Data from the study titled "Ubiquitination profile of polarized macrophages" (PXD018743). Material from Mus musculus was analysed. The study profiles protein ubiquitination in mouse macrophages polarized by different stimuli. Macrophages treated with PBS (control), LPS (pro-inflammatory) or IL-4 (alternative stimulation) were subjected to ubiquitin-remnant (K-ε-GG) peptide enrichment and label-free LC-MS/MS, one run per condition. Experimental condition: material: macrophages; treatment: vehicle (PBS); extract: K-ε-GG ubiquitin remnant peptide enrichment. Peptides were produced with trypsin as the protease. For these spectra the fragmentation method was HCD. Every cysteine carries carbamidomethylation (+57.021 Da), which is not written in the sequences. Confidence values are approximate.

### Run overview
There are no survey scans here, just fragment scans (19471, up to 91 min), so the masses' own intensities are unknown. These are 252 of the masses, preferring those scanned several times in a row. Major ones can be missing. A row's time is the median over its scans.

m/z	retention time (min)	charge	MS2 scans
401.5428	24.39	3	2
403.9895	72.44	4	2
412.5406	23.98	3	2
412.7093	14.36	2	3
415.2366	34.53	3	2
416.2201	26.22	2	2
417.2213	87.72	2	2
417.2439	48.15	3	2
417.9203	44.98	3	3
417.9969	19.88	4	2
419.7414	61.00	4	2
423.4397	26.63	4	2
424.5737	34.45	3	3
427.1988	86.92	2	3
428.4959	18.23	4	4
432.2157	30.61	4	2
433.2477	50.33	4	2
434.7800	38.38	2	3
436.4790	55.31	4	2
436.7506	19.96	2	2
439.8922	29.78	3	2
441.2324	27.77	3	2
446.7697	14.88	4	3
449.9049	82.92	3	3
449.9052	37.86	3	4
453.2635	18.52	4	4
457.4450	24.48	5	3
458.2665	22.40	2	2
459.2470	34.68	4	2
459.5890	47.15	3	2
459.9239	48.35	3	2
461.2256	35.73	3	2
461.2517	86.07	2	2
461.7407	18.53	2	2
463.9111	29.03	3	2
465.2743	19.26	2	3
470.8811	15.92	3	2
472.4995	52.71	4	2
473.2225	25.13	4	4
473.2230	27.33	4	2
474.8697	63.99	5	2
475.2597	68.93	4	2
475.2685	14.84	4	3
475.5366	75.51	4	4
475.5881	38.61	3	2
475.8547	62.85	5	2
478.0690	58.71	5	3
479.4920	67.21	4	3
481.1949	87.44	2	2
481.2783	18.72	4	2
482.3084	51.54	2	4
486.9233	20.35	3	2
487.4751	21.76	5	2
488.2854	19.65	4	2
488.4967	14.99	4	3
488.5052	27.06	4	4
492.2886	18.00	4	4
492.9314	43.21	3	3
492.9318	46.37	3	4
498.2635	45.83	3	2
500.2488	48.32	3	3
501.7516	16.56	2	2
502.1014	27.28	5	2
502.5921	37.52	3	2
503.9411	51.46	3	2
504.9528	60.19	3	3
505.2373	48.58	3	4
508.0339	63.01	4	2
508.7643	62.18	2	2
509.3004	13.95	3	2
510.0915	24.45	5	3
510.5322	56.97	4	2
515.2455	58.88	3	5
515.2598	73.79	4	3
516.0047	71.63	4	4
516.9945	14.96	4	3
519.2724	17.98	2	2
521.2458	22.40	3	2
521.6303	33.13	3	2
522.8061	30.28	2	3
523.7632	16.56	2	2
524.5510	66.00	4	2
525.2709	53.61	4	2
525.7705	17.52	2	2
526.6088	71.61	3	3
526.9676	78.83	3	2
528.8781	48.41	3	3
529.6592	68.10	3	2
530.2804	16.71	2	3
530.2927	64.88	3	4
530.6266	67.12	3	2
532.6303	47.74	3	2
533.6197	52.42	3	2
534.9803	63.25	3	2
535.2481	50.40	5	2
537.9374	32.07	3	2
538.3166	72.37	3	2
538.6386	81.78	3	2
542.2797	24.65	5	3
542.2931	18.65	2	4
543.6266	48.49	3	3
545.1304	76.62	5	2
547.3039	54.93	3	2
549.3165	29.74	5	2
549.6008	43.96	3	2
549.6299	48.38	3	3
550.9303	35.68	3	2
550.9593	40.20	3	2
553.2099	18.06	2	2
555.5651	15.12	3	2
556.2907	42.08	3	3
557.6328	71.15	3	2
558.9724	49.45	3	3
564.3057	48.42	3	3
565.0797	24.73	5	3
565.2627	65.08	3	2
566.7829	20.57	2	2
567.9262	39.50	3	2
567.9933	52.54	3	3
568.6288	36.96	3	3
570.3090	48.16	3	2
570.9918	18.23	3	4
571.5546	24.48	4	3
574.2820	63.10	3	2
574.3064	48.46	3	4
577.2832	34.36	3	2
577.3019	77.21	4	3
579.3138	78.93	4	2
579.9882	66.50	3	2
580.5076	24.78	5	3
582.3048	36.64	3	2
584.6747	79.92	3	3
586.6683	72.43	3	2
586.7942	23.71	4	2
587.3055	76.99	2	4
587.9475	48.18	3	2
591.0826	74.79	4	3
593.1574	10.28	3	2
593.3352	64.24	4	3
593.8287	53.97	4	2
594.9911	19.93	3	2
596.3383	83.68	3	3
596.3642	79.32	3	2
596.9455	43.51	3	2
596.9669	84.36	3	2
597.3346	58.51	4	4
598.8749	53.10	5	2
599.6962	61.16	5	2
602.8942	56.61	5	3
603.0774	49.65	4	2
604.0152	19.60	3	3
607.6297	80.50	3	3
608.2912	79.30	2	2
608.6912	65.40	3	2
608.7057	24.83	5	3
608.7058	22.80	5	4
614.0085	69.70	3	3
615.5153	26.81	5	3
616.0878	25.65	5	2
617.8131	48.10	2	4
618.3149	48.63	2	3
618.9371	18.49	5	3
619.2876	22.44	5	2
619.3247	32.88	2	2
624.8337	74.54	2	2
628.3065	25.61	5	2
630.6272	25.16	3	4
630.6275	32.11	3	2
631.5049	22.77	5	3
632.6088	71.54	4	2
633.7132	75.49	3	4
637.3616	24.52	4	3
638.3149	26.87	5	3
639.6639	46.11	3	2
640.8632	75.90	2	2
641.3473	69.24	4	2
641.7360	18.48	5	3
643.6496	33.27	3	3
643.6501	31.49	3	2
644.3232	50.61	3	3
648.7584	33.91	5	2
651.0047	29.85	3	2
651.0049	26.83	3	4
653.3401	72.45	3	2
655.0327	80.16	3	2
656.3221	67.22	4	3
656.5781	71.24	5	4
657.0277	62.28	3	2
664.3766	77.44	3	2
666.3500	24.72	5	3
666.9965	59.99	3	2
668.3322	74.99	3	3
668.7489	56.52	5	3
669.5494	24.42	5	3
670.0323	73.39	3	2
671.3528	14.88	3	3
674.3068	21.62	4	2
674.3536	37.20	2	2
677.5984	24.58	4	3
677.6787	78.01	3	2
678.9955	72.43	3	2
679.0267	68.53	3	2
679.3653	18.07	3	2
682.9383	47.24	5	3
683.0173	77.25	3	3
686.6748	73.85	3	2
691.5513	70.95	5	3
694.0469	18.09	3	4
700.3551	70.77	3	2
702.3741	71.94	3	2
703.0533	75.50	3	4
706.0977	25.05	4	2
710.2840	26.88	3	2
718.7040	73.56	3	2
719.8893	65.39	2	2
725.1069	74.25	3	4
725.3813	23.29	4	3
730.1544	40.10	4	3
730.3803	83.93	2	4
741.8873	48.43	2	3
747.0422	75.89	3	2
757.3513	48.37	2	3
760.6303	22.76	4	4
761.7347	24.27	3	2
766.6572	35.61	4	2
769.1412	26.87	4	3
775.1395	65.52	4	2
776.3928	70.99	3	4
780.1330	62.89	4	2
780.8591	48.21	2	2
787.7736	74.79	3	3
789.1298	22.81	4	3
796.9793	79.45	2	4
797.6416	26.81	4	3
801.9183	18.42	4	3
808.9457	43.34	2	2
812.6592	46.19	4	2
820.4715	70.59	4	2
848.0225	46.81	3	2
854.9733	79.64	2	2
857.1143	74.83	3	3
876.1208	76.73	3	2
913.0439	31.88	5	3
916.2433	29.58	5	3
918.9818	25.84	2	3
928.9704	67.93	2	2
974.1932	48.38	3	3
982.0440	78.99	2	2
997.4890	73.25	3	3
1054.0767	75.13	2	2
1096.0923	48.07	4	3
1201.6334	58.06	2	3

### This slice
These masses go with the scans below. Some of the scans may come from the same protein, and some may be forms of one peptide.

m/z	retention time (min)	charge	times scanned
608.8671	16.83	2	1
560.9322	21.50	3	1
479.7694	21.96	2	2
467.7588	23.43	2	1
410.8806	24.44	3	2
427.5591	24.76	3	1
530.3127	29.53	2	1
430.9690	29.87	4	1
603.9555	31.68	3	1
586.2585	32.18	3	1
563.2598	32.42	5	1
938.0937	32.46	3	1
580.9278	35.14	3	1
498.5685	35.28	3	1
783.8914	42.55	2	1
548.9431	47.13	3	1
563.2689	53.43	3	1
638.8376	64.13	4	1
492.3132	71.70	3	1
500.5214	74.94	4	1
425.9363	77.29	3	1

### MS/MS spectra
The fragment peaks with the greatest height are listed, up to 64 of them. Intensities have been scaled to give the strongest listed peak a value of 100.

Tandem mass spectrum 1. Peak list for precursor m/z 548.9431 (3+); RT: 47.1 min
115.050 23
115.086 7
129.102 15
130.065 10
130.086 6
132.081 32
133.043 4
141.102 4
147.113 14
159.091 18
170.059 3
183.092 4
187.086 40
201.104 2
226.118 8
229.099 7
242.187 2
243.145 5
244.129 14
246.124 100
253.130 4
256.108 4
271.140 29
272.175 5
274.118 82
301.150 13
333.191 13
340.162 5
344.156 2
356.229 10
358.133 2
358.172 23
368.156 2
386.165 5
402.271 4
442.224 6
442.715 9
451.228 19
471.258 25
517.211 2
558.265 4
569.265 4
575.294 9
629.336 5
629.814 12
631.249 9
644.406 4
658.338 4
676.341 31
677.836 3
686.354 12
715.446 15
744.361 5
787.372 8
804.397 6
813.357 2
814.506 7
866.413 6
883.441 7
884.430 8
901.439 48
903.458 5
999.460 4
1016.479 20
Peptide matches:
* SWIK[+114.0429]DPQTNQWK [99%]
Protein: Macrophage-expressed gene 1 protein (Mpeg1, A1L314)
Interpreted peaks:
| m/z | ion |
|---|---|
| 129.102 | y1-H2O |
| 130.086 | y1-NH3 |
| 147.113 | y1 |
| 159.091 | immonium W |
| 226.118 | internal PQ |
| 246.124 | a2 |
| 256.108 | b2-H2O |
| 274.118 | b2 |
| 333.191 | y2 |
| 344.156 | internal QTN |
| 356.229 | internal IK[+114.0429] |
| 358.172 | internal K[+114.0429]D |
| 442.224 | y7-H2O++ |
| 442.715 | y7-NH3++ |
| 451.228 | y7++ |
| 471.258 | internal IK[+114.0429]D |
| 558.265 | y4-NH3 |
| 569.265 | internal PQTNQ |
| 575.294 | y4 |
| 629.336 | b4 |
| 629.814 | y9++ |
| 676.341 | y5 |
| 677.836 | y10-NH3++ |
| 686.354 | y10++ |
| 744.361 | b5 |
| 787.372 | y6-NH3 |
| 804.397 | y6 |
| 883.441 | y7-H2O |
| 884.430 | y7-NH3 |
| 999.460 | y8-NH3 |
| 1016.479 | y8 |

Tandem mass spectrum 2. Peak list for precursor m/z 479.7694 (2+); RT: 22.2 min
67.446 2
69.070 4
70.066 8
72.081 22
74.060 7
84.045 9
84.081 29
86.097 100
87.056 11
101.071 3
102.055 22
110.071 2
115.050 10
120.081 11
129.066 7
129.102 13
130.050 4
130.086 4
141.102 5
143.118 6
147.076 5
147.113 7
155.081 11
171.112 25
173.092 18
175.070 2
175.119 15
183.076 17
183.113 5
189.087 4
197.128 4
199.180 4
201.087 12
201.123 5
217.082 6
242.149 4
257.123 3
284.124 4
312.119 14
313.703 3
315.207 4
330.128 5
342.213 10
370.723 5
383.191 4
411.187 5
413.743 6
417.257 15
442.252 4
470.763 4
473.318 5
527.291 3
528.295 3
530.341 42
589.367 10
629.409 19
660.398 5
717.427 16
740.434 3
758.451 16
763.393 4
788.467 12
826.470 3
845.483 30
Peptide matches:
* EAEVLK[+114.0429]R [99%]
Protein: Nuclear antigen Sp100 (Sp100, F6WL90)
Interpreted peaks:
| m/z | ion |
|---|---|
| 72.081 | immonium V |
| 84.045 | immonium E-H2O |
| 86.097 | immonium L/I |
| 102.055 | a1 |
| 173.092 | a2 |
| 175.119 | y1 |
| 183.076 | b2-H2O |
| 201.087 | b2 |
| 312.119 | b3-H2O |
| 315.207 | y4++ |
| 330.128 | b3 |
| 370.723 | y5-H2O++ |
| 411.187 | b4-H2O |
| 417.257 | y2 |
| 470.763 | prec-H2O++ |
| 530.341 | y3 |
| 629.409 | y4 |
| 740.434 | y5-H2O |
| 758.451 | y5 |

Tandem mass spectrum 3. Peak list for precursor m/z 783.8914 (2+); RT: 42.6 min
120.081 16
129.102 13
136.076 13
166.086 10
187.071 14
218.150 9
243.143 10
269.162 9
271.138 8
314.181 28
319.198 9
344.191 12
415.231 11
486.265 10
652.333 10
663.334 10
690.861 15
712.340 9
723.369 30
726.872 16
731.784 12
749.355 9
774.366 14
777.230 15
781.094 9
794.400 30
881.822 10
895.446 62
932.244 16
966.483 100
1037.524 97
Peptide matches:
* DATK[+114.0429]AATAAADFTAK [99%]
Protein: Serine-threonine kinase receptor-associated protein (Strap, Q9Z1Z2)
Interpreted peaks:
| m/z | ion |
|---|---|
| 120.081 | immonium F |
| 129.102 | y1-H2O |
| 187.071 | b2 |
| 218.150 | y2 |
| 314.181 | internal K[+114.0429]A |
| 319.198 | y3 |
| 344.191 | internal TK[+114.0429] |
| 415.231 | internal ATK[+114.0429] |
| 486.265 | internal ATK[+114.0429]A |
| 652.333 | y6 |
| 690.861 | y13++ |
| 723.369 | y7 |
| 794.400 | y8 |
| 895.446 | y9 |
| 966.483 | y10 |
| 1037.524 | y11 |

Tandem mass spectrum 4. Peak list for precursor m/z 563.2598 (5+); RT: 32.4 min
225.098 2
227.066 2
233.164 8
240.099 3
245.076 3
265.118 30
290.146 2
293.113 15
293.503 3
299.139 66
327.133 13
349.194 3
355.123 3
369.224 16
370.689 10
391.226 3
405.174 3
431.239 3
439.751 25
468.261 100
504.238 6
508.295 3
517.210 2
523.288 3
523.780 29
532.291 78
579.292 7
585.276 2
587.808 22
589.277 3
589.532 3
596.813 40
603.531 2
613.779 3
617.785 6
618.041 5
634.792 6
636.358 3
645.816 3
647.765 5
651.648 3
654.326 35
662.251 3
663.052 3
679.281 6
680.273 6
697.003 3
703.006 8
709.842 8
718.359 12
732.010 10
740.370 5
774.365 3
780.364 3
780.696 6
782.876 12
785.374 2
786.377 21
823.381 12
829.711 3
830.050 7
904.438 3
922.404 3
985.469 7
Peptide matches:
* YYEYSHYK[+114.0429]EQDEQGPQQRPPR [99%]
Protein: Protein unc-93 homolog B1 (Unc93b1, Q8VCW4)
Interpreted peaks:
| m/z | ion |
|---|---|
| 225.098 | internal SH |
| 227.066 | internal DE-H2O |
| 245.076 | internal DE |
| 265.118 | internal YE-CO |
| 293.113 | internal YE |
| 293.503 | y7+++ |
| 299.139 | a2 |
| 327.133 | b2 |
| 369.224 | y3 |
| 391.226 | y6++ |
| 431.239 | y7-NH3++ |
| 439.751 | y7++ |
| 468.261 | y8++ |
| 508.295 | y4-NH3 |
| 523.780 | y9-NH3++ |
| 532.291 | y9++ |
| 587.808 | y10-H2O++ |
| 596.813 | y10++ |
| 636.358 | y5-NH3 |
| 645.816 | y11-NH3++ |
| 654.326 | y11++ |
| 703.006 | y16+++ |
| 709.842 | y12-NH3++ |
| 718.359 | y12++ |
| 732.010 | y17+++ |
| 774.365 | y13-NH3++ |
| 782.876 | y13++ |
| 786.377 | y18+++ |
| 985.469 | y15++ |

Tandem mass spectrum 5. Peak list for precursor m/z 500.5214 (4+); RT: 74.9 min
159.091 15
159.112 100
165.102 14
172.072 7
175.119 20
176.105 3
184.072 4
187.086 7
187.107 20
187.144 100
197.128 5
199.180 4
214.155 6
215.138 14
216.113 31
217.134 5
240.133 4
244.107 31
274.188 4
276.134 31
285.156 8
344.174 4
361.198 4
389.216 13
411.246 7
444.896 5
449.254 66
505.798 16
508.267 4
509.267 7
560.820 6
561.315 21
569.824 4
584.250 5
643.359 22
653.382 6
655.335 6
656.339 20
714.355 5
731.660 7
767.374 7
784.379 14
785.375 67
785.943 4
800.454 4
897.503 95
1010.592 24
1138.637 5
Peptide matches:
* SVGWGNIFQLPFK[+114.0429]HVR [99%]
Protein: Protein unc-93 homolog B1 (Unc93b1, Q8VCW4)
Interpreted peaks:
| m/z | ion |
|---|---|
| 159.091 | immonium W |
| 159.112 | a2 |
| 172.072 | internal GN |
| 175.119 | y1 |
| 187.107 | b2 |
| 216.113 | internal GW-CO |
| 244.107 | internal GW |
| 274.188 | y2 |
| 276.134 | internal FQ |
| 285.156 | internal GNI |
| 389.216 | internal IFQ |
| 411.246 | y3 |
| 449.254 | y6++ |
| 505.798 | y7++ |
| 561.315 | y8-NH3++ |
| 569.824 | y8++ |
| 584.250 | b6-NH3 |
| 643.359 | y9++ |
| 653.382 | y4 |
| 714.355 | b7 |
| 800.454 | y5 |
| 897.503 | y6 |
| 1010.592 | y7 |
| 1138.637 | y8 |

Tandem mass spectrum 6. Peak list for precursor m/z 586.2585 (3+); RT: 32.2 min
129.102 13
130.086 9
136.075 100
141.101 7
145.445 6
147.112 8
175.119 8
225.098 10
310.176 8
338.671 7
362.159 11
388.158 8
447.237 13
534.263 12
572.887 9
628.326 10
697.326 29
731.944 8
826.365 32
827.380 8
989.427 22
Peptide matches:
* M[+15.9949]SQK[+114.0429]YYEYSHYK [99%]
Protein: Protein unc-93 homolog B1 (Unc93b1, Q8VCW4)
Interpreted peaks:
| m/z | ion |
|---|---|
| 129.102 | y1-H2O |
| 130.086 | y1-NH3 |
| 136.075 | immonium Y |
| 147.112 | y1 |
| 225.098 | internal SH |
| 310.176 | y2 |
| 388.158 | internal YSH |
| 447.237 | y3 |
| 534.263 | y4 |
| 697.326 | y5 |
| 826.365 | y6 |
| 989.427 | y7 |

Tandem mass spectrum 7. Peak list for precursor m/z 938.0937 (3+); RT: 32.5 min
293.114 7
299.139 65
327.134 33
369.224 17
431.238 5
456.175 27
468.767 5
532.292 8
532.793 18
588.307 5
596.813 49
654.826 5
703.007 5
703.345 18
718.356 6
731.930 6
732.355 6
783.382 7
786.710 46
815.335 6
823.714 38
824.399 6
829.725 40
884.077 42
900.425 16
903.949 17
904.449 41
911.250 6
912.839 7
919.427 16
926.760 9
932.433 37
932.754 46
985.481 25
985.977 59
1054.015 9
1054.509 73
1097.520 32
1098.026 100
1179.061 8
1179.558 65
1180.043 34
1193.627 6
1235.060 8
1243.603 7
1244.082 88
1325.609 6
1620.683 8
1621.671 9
The same neutral mass as scan 4, in a different charge state and at about the same time. Shared peaks include that scan's b2, y3, y9++, y10++, y12++ and y15++.
Peptide matches:
* YYEYSHYK[+114.0429]EQDEQGPQQRPPR [99%]
Protein: Protein unc-93 homolog B1 (Unc93b1, Q8VCW4)
Interpreted peaks:
| m/z | ion |
|---|---|
| 299.139 | a2 |
| 327.134 | b2 |
| 369.224 | y3 |
| 431.238 | y7-NH3++ |
| 456.175 | b3 |
| 532.292 | y9++ |
| 588.307 | y10-NH3++ |
| 596.813 | y10++ |
| 718.356 | y12++ |
| 903.949 | y14++ |
| 932.433 | prec-NH3+++ |
| 985.481 | y15++ |
| 985.977 | y15++ iso1 |
| 1054.015 | y16++ |
| 1097.520 | y17++ |
| 1179.061 | y18++ |
| 1235.060 | y19-NH3++ |
| 1620.683 | b11 |

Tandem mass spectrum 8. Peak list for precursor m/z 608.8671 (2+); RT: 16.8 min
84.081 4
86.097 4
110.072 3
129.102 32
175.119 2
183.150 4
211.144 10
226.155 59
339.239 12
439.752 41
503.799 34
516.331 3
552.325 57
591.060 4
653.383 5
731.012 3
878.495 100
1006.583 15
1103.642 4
Peptide matches:
* IPKPQHK[+114.0429]VR [99%]
Protein: Protein unc-93 homolog B1 (Unc93b1, Q8VCW4)
Interpreted peaks:
| m/z | ion |
|---|---|
| 84.081 | immonium K-NH3 |
| 86.097 | immonium L/I |
| 110.072 | immonium H |
| 175.119 | y1 |
| 183.150 | a2 |
| 211.144 | b2 |
| 226.155 | internal PK |
| 339.239 | b3 |
| 439.752 | y6++ |
| 503.799 | y7++ |
| 552.325 | y8++ |
| 653.383 | y4 |
| 878.495 | y6 |
| 1006.583 | y7 |
| 1103.642 | y8 |

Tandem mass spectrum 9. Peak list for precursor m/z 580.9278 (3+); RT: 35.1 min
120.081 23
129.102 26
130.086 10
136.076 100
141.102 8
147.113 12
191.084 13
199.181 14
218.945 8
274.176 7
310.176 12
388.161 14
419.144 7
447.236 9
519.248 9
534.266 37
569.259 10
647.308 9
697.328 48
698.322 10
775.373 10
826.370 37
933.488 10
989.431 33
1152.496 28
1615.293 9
Relative to scan 6, this peptide measures about 15.99 Da lighter. Recurring here: scan 6's y1, y2, y3, y4, y5, y6 and y7.
Peptide matches:
* MSQK[+114.0429]YYEYSHYK [99%]
Protein: Protein unc-93 homolog B1 (Unc93b1, Q8VCW4)
Interpreted peaks:
| m/z | ion |
|---|---|
| 129.102 | y1-H2O |
| 130.086 | y1-NH3 |
| 136.076 | immonium Y |
| 147.113 | y1 |
| 191.084 | a2 |
| 310.176 | y2 |
| 388.161 | internal YSH |
| 447.236 | y3 |
| 534.266 | y4 |
| 697.328 | y5 |
| 826.370 | y6 |
| 989.431 | y7 |
| 1152.496 | y8 |

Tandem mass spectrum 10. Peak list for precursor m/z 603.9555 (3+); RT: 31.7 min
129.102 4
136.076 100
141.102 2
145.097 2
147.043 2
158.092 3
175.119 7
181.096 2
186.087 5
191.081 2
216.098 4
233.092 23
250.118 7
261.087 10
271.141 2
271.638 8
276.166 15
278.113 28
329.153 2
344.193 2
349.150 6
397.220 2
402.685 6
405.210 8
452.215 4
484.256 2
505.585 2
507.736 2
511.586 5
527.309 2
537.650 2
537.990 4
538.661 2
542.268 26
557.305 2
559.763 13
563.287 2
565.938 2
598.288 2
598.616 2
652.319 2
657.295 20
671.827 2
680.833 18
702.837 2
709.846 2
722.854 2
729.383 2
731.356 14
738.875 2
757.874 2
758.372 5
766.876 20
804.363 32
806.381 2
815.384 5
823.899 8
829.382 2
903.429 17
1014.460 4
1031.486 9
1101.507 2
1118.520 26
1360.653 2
Peptide matches:
* YNATK[+114.0429]SQVFDHETR [99%]
Protein: Probable RNA-binding protein 19 (Rbm19, Q8R3C6)
Interpreted peaks:
| m/z | ion |
|---|---|
| 136.076 | immonium Y |
| 158.092 | y1-NH3 |
| 175.119 | y1 |
| 186.087 | internal NA |
| 216.098 | internal SQ |
| 250.118 | a2 |
| 261.087 | b2-NH3 |
| 271.638 | y4++ |
| 276.166 | y2 |
| 278.113 | b2 |
| 329.153 | y5++ |
| 344.193 | internal TK[+114.0429] |
| 349.150 | b3 |
| 402.685 | y6++ |
| 405.210 | y3 |
| 452.215 | y7++ |
| 507.736 | y8-NH3++ |
| 511.586 | y12+++ |
| 542.268 | y4 |
| 557.305 | internal K[+114.0429]SQV |
| 559.763 | y9++ |
| 657.295 | y5 |
| 671.827 | y10-H2O++ |
| 680.833 | y10++ |
| 731.356 | y11++ |
| 757.874 | y12-H2O++ |
| 766.876 | y12++ |
| 804.363 | y6 |
| 815.384 | y13-NH3++ |
| 823.899 | y13++ |
| 903.429 | y7 |
| 1014.460 | y8-NH3 |
| 1031.486 | y8 |
| 1118.520 | y9 |
| 1360.653 | y10 |

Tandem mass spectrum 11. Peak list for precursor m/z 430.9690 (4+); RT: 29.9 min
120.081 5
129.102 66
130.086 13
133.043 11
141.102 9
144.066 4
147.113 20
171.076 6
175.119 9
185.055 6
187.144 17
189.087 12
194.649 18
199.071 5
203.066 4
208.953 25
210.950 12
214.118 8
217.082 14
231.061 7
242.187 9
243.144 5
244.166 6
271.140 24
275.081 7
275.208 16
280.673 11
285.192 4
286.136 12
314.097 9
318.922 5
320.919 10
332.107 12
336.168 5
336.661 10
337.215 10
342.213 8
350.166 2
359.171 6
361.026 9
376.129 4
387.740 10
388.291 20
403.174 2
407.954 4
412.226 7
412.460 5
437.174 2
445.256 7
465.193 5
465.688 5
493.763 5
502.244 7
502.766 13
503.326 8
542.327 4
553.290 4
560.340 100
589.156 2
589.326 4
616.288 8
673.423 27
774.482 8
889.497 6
Peptide matches:
* VK[+114.0429]CNTDDTIGDLKK [99%]
Protein: Ubiquitin-like protein 5 (Ubl5, Q9EPV8)
Interpreted peaks:
| m/z | ion |
|---|---|
| 129.102 | y1-H2O |
| 130.086 | y1-NH3 |
| 133.043 | immonium C(cam) |
| 147.113 | y1 |
| 189.087 | internal TD-CO |
| 194.649 | y3++ |
| 199.071 | internal TD-H2O |
| 203.066 | internal DD-CO |
| 217.082 | internal TD |
| 231.061 | internal DD |
| 242.187 | internal LK |
| 275.081 | internal CN |
| 275.208 | y2 |
| 280.673 | y5++ |
| 314.097 | internal TDD-H2O |
| 332.107 | internal TDD |
| 337.215 | y6++ |
| 342.213 | b2 |
| 350.166 | b5-H2O++ |
| 359.171 | b5++ |
| 376.129 | internal CNT |
| 387.740 | y7++ |
| 388.291 | y3 |
| 403.174 | internal K[+114.0429]C |
| 445.256 | y8++ |
| 465.193 | b7-H2O++ |
| 465.688 | b7-NH3++ |
| 493.763 | y9-H2O++ |
| 502.244 | b3 |
| 502.766 | y9++ |
| 542.327 | y5-H2O |
| 553.290 | y10++ |
| 560.340 | y5 |
| 616.288 | b4 |
| 673.423 | y6 |
| 889.497 | y8 |

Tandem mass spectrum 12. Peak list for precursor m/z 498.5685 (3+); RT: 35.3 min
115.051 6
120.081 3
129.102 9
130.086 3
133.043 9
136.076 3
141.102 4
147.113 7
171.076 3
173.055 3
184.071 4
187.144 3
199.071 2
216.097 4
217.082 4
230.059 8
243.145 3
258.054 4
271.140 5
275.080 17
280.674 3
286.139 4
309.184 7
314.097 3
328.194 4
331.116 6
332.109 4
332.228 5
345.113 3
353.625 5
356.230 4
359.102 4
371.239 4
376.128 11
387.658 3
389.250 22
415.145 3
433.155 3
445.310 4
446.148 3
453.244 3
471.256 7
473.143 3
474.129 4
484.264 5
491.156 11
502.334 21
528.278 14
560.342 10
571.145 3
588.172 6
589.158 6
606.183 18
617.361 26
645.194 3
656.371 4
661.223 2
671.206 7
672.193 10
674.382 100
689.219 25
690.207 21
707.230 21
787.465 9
Peptide matches:
* CNTDDTIGDLK[+114.0429]K [99%]
Protein: Ubiquitin-like protein 5 (Ubl5, Q9EPV8)
Interpreted peaks:
| m/z | ion |
|---|---|
| 129.102 | y1-H2O |
| 130.086 | y1-NH3 |
| 133.043 | a1 |
| 147.113 | y1 |
| 173.055 | internal GD |
| 199.071 | internal TD-H2O |
| 216.097 | internal NT |
| 217.082 | internal TD |
| 258.054 | b2-NH3 |
| 275.080 | b2 |
| 286.139 | internal IGD |
| 309.184 | y4++ |
| 314.097 | internal TDD-H2O |
| 332.109 | internal TDD |
| 356.230 | internal LK[+114.0429] |
| 359.102 | b3-NH3 |
| 371.239 | y2-H2O |
| 376.128 | b3 |
| 389.250 | y2 |
| 433.155 | internal TDDT |
| 446.148 | internal NTDD |
| 471.256 | internal DLK[+114.0429] |
| 473.143 | b4-H2O |
| 474.129 | b4-NH3 |
| 491.156 | b4 |
| 502.334 | y3 |
| 528.278 | internal GDLK[+114.0429] |
| 588.172 | b5-H2O |
| 589.158 | b5-NH3 |
| 606.183 | b5 |
| 617.361 | y4 |
| 656.371 | y5-H2O |
| 674.382 | y5 |
| 689.219 | b6-H2O |
| 690.207 | b6-NH3 |
| 707.230 | b6 |
| 787.465 | y6 |

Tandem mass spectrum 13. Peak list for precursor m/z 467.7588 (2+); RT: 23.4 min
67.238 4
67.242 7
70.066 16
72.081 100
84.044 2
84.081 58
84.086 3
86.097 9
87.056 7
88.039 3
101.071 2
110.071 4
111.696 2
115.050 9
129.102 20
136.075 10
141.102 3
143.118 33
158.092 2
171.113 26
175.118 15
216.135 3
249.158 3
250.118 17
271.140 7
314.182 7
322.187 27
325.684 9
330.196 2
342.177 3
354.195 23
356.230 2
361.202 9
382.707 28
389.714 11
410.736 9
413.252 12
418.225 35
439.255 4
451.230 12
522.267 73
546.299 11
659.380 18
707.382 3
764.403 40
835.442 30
Peptide matches:
* VAK[+114.0429]AEFR [99%]
Protein: Macrophage-expressed gene 1 protein (Mpeg1, A1L314)
Interpreted peaks:
| m/z | ion |
|---|---|
| 72.081 | immonium V |
| 84.044 | immonium E-H2O |
| 143.118 | a2 |
| 158.092 | y1-NH3 |
| 171.113 | b2 |
| 175.118 | y1 |
| 314.182 | internal AK[+114.0429] |
| 322.187 | y2 |
| 382.707 | y5++ |
| 413.252 | b3 |
| 418.225 | y6++ |
| 451.230 | y3 |
| 522.267 | y4 |
| 764.403 | y5 |
| 835.442 | y6 |

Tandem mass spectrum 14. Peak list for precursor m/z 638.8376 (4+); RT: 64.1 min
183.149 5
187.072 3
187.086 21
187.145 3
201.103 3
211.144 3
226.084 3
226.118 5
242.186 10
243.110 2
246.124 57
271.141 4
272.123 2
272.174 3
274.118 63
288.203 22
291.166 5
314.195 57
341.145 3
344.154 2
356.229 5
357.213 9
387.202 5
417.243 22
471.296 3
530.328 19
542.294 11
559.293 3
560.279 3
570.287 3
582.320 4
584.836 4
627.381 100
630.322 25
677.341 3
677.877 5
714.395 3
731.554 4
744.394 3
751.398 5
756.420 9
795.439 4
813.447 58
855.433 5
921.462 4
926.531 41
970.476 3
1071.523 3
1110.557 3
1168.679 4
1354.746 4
Peptide matches:
* SWIKDPQTNQWK[+114.0429]LGEPLELR [99%]
Protein: Macrophage-expressed gene 1 protein (Mpeg1, A1L314)
Interpreted peaks:
| m/z | ion |
|---|---|
| 183.149 | internal PL-CO |
| 187.072 | internal GE |
| 211.144 | internal PL |
| 226.118 | internal PQ |
| 242.186 | internal IK |
| 243.110 | internal NQ |
| 246.124 | a2 |
| 274.118 | b2 |
| 288.203 | y2 |
| 314.195 | y5++ |
| 341.145 | internal DPQ |
| 344.154 | internal QTN |
| 356.229 | internal K[+114.0429]L |
| 357.213 | internal IKD |
| 387.202 | b3 |
| 417.243 | y3 |
| 530.328 | y4 |
| 542.294 | internal K[+114.0429]LGE |
| 584.836 | y9++ |
| 627.381 | y5 |
| 630.322 | b5 |
| 677.877 | y10++ |
| 756.420 | y6 |
| 795.439 | y7-H2O |
| 813.447 | y7 |
| 855.433 | b7 |
| 926.531 | y8 |
| 1168.679 | y9 |
| 1354.746 | y10 |

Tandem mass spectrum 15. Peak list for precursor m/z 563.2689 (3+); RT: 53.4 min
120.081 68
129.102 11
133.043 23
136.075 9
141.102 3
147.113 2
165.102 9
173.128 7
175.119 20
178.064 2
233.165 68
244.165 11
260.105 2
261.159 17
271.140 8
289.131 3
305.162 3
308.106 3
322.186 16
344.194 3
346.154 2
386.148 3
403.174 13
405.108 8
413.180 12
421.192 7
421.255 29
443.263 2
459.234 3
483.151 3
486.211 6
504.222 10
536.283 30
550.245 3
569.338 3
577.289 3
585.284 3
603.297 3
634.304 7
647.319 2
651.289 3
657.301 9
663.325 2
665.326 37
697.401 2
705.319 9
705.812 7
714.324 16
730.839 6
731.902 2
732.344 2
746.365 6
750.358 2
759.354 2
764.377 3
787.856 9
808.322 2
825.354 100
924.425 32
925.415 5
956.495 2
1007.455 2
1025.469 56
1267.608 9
Peptide matches:
* IFCK[+114.0429]TVCEDVFR [99%]
Protein: Macrophage-expressed gene 1 protein (Mpeg1, A1L314)
Interpreted peaks:
| m/z | ion |
|---|---|
| 120.081 | immonium F |
| 133.043 | immonium C(cam) |
| 175.119 | y1 |
| 233.165 | a2 |
| 260.105 | internal VC |
| 261.159 | b2 |
| 305.162 | y2-NH3 |
| 308.106 | internal FC |
| 322.186 | y2 |
| 344.194 | internal K[+114.0429]T |
| 403.174 | internal CK[+114.0429] |
| 405.108 | internal CED |
| 413.180 | y6++ |
| 421.192 | b3 |
| 421.255 | y3 |
| 443.263 | internal K[+114.0429]TV |
| 486.211 | internal CK[+114.0429]T-H2O |
| 504.222 | internal CK[+114.0429]T |
| 536.283 | y4 |
| 550.245 | internal FCK[+114.0429] |
| 634.304 | y9++ |
| 647.319 | y5-H2O |
| 651.289 | internal FCK[+114.0429]T |
| 663.325 | b4 |
| 665.326 | y5 |
| 705.319 | y10-H2O++ |
| 705.812 | y10-NH3++ |
| 714.324 | y10++ |
| 746.365 | b5-H2O |
| 764.377 | b5 |
| 787.856 | y11++ |
| 808.322 | y6-NH3 |
| 825.354 | y6 |
| 924.425 | y7 |
| 1007.455 | y8-H2O |
| 1025.469 | y8 |
| 1267.608 | y9 |

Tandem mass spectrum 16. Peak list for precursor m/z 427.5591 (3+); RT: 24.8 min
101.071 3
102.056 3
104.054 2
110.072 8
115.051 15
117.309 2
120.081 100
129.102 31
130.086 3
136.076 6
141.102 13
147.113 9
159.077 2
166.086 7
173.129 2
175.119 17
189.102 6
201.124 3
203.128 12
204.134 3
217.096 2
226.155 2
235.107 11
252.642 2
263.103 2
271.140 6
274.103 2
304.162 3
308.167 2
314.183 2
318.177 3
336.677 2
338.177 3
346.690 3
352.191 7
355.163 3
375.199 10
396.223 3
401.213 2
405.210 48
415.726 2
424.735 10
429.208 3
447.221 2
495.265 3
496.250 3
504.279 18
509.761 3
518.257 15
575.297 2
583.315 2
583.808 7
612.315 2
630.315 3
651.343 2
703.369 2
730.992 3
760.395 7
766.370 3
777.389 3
Peptide matches:
* KSGK[+114.0429]DFVTER [85%]
* K[+114.0429]SGKDFVTER [10%]
The fragments leave the site open.
Protein: Phosphomevalonate kinase (Pmvk, Q9D1G2)
Interpreted peaks for the first candidate:
| m/z | ion |
|---|---|
| 102.056 | immonium E |
| 120.081 | immonium F |
| 173.129 | internal VT-CO |
| 175.119 | y1 |
| 201.124 | internal VT |
| 235.107 | internal DF-CO |
| 252.642 | y4++ |
| 263.103 | internal DF |
| 304.162 | y2 |
| 405.210 | y3 |
| 496.250 | y7-NH3++ |
| 504.279 | y4 |
| 612.315 | b5-H2O |
| 630.315 | b5 |
| 651.343 | y5 |
| 766.370 | y6 |
| 777.389 | b6 |

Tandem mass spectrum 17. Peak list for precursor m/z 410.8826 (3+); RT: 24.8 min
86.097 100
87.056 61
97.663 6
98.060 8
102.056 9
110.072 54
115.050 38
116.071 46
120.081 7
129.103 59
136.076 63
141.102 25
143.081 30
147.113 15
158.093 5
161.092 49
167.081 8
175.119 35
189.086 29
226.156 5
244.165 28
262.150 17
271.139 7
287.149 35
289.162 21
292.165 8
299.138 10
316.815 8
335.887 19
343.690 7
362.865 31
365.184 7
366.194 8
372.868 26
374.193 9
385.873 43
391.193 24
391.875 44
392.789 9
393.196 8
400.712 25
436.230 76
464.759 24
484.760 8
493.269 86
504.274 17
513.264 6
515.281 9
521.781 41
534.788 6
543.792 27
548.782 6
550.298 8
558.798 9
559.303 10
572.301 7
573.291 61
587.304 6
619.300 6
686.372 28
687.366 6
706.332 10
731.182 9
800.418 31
Peptide matches:
* STK[+114.0429]NLHFNR [99%]
Protein: ATP-dependent DNA helicase DDX31 (Ddx31, Q6NZQ2)
Interpreted peaks:
| m/z | ion |
|---|---|
| 86.097 | immonium L/I |
| 87.056 | immonium N |
| 110.072 | immonium H |
| 120.081 | immonium F |
| 158.093 | y1-NH3 |
| 161.092 | a2 |
| 175.119 | y1 |
| 189.086 | b2 |
| 287.149 | y4++ |
| 289.162 | y2 |
| 343.690 | y5++ |
| 400.712 | y6++ |
| 436.230 | y3 |
| 513.264 | y7-NH3++ |
| 521.781 | y7++ |
| 572.301 | y8++ |
| 573.291 | y4 |
| 686.372 | y5 |
| 800.418 | y6 |

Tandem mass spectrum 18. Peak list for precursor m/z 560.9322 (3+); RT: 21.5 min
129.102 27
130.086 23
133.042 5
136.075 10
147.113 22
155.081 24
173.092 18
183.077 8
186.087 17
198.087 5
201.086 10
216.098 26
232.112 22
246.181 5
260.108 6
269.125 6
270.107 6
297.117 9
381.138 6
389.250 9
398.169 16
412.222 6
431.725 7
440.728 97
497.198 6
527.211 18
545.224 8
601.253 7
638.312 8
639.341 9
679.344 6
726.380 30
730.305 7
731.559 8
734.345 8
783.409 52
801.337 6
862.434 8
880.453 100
Peptide matches:
* EASQEANAPGSSYK[+114.0429]K [99%]
Protein: Probable RNA-binding protein 19 (Rbm19, Q8R3C6)
Interpreted peaks:
| m/z | ion |
|---|---|
| 129.102 | y1-H2O |
| 130.086 | y1-NH3 |
| 136.075 | immonium Y |
| 147.113 | y1 |
| 155.081 | internal PG |
| 173.092 | a2 |
| 183.077 | b2-H2O |
| 186.087 | internal AN |
| 198.087 | internal SQ-H2O |
| 201.086 | b2 |
| 216.098 | internal SQ |
| 270.107 | b3-H2O |
| 389.250 | y2 |
| 398.169 | b4-H2O |
| 431.725 | y7-H2O++ |
| 440.728 | y7++ |
| 527.211 | b5-H2O |
| 545.224 | b5 |
| 639.341 | y4 |
| 726.380 | y5 |
| 730.305 | b7 |
| 734.345 | internal PGSSYK[+114.0429] |
| 783.409 | y6 |
| 801.337 | b8 |
| 862.434 | y7-H2O |
| 880.453 | y7 |

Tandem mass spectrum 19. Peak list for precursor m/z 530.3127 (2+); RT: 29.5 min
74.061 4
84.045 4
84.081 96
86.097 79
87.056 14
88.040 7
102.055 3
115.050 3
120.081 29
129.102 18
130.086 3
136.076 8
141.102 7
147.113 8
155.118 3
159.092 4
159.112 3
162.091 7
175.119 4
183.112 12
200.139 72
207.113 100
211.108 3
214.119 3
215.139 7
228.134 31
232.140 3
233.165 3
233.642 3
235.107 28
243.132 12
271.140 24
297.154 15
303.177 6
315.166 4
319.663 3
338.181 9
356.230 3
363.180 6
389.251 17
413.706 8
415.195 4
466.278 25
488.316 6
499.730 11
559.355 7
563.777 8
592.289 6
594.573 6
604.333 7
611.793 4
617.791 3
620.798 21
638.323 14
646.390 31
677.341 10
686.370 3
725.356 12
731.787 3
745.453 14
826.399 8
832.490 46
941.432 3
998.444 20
Peptide matches:
* NLSVSAVK[+114.0429]K [99%]
Protein: ATP-dependent DNA helicase DDX31 (Ddx31, Q6NZQ2)
Interpreted peaks:
| m/z | ion |
|---|---|
| 84.081 | immonium K-NH3 |
| 86.097 | immonium L/I |
| 87.056 | a1 |
| 129.102 | y1-H2O |
| 130.086 | y1-NH3 |
| 147.113 | y1 |
| 200.139 | a2 |
| 211.108 | b2-NH3 |
| 228.134 | b2 |
| 297.154 | b3-H2O |
| 315.166 | b3 |
| 389.251 | y2 |
| 488.316 | y3 |
| 559.355 | y4 |
| 646.390 | y5 |
| 745.453 | y6 |
| 832.490 | y7 |

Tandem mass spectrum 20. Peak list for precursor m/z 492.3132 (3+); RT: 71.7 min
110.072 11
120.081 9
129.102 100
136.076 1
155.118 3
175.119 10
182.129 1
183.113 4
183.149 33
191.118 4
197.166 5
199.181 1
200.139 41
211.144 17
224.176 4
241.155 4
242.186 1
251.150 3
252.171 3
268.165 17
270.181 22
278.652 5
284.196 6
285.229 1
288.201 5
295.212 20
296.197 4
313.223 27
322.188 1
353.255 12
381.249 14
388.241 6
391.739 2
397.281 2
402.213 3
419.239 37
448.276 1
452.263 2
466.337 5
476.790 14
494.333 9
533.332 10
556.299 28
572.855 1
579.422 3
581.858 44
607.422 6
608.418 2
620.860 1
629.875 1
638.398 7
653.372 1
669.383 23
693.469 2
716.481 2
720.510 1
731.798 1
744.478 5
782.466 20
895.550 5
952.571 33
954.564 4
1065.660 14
Peptide matches:
* AKLPLGLLLHPFR [99%]
Protein: SEC24 homolog B, COPII coat complex component (Sec24b, Q80ZX0)
Interpreted peaks:
| m/z | ion |
|---|---|
| 110.072 | immonium H |
| 120.081 | immonium F |
| 175.119 | y1 |
| 182.129 | b2-H2O |
| 183.113 | b2-NH3 |
| 183.149 | internal LP-CO |
| 200.139 | b2 |
| 211.144 | internal LP |
| 242.186 | internal KL |
| 251.150 | internal LH |
| 268.165 | internal PLG |
| 278.652 | y4++ |
| 284.196 | internal LGL |
| 285.229 | a3 |
| 295.212 | b3-H2O |
| 296.197 | b3-NH3 |
| 313.223 | b3 |
| 322.188 | y2 |
| 381.249 | internal LPLG |
| 388.241 | y10+++ |
| 391.739 | y6++ |
| 397.281 | internal LGLL |
| 402.213 | y3-NH3 |
| 419.239 | y3 |
| 448.276 | y7++ |
| 476.790 | y8++ |
| 494.333 | internal PLGLL |
| 533.332 | y9++ |
| 556.299 | y4 |
| 581.858 | y10++ |
| 638.398 | y11++ |
| 669.383 | y5 |
| 693.469 | b7 |
| 782.466 | y6 |
| 895.550 | y7 |
| 952.571 | y8 |
| 1065.660 | y9 |

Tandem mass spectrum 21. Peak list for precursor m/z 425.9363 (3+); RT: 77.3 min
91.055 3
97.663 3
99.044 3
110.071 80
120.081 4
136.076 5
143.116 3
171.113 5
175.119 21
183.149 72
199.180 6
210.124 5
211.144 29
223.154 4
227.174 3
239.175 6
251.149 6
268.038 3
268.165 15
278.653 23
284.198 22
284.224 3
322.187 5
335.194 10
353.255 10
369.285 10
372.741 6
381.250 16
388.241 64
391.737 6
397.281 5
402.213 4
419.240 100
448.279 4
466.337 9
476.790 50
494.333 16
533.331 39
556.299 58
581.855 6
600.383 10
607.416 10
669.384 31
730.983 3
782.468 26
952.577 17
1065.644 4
Against scan 20, the neutral mass is about 199.13 Da lighter. Recurring here: scan 20's y6, y6++, y7++, y8, y8++, y9++, y10++ and y10+++. Shifted by that mass: scan 20's b7 to 494.333 (b5 here).
Peptide matches:
* LPLGLLLHPFR [99%]
Protein: SEC24 homolog B, COPII coat complex component (Sec24b, Q80ZX0)
Interpreted peaks:
| m/z | ion |
|---|---|
| 110.071 | immonium H |
| 120.081 | immonium F |
| 143.116 | internal LG-CO |
| 171.113 | internal LG |
| 175.119 | y1 |
| 183.149 | a2 |
| 199.180 | internal LL-CO |
| 210.124 | y3++ |
| 211.144 | b2 |
| 223.154 | internal LH-CO |
| 227.174 | internal LL |
| 251.149 | internal LH |
| 268.165 | internal PLG |
| 278.653 | y4++ |
| 284.198 | internal LGL |
| 322.187 | y2 |
| 335.194 | y5++ |
| 353.255 | a4 |
| 381.250 | b4 |
| 388.241 | y10+++ |
| 391.737 | y6++ |
| 397.281 | internal LGLL |
| 402.213 | y3-NH3 |
| 419.240 | y3 |
| 448.279 | y7++ |
| 466.337 | a5 |
| 476.790 | y8++ |
| 494.333 | b5 |
| 533.331 | y9++ |
| 556.299 | y4 |
| 581.855 | y10++ |
| 607.416 | b6 |
| 669.384 | y5 |
| 782.468 | y6 |
| 952.577 | y8 |

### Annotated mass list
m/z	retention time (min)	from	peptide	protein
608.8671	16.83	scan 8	IPKPQHK[+114.0429]VR	Unc93b1
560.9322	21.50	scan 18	EASQEANAPGSSYK[+114.0429]K	Rbm19
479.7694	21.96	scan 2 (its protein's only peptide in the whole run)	EAEVLK[+114.0429]R	Sp100 (rests on one peptide)
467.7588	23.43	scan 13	VAK[+114.0429]AEFR	Mpeg1
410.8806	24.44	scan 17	STK[+114.0429]NLHFNR	Ddx31
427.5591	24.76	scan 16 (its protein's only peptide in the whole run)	KSGK[+114.0429]DFVTER (site uncertain)	Pmvk (rests on one peptide)
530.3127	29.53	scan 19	NLSVSAVK[+114.0429]K	Ddx31
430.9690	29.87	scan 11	VK[+114.0429]CNTDDTIGDLKK	Ubl5
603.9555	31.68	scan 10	YNATK[+114.0429]SQVFDHETR	Rbm19
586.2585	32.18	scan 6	M[+15.9949]SQK[+114.0429]YYEYSHYK	Unc93b1
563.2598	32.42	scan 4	YYEYSHYK[+114.0429]EQDEQGPQQRPPR	Unc93b1
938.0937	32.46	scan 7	YYEYSHYK[+114.0429]EQDEQGPQQRPPR	Unc93b1
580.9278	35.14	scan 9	MSQK[+114.0429]YYEYSHYK	Unc93b1
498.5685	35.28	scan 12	CNTDDTIGDLK[+114.0429]K	Ubl5
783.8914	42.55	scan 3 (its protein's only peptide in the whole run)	DATK[+114.0429]AATAAADFTAK	Strap (rests on one peptide)
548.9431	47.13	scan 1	SWIK[+114.0429]DPQTNQWK	Mpeg1
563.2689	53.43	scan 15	IFCK[+114.0429]TVCEDVFR	Mpeg1
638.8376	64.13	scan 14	SWIKDPQTNQWK[+114.0429]LGEPLELR	Mpeg1
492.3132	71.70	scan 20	AKLPLGLLLHPFR	Sec24b
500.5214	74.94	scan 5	SVGWGNIFQLPFK[+114.0429]HVR	Unc93b1
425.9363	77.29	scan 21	LPLGLLLHPFR	Sec24b

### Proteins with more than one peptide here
- Scans 1, 13, 14 and 15: 4 peptides of Macrophage-expressed gene 1 protein (Mpeg1, A1L314). These scans cover residues 440-458 and 617-636 of its 713 residues.
- Scans 4, 5, 6, 7, 8 and 9: 4 peptides of Protein unc-93 homolog B1 (Unc93b1, Q8VCW4). These scans cover residues 186-210, 321-336 and 529-537 of its 598 residues.
- Scans 10 and 18: 2 peptides of Probable RNA-binding protein 19 (Rbm19, Q8R3C6). These scans cover residues 481-495 and 529-542 of its 952 residues.
- Scans 11 and 12: 2 peptides of Ubiquitin-like protein 5 (Ubl5, Q9EPV8). These scans cover residues 16-29 of its 73 residues.
- Scans 17 and 19: 2 peptides of ATP-dependent DNA helicase DDX31 (Ddx31, Q6NZQ2). These scans cover residues 246-254 and 619-627 of its 687 residues.
- Scans 20 and 21: 2 peptides of SEC24 homolog B, COPII coat complex component (Sec24b, Q80ZX0). These scans cover residues 560-572 of its 1251 residues.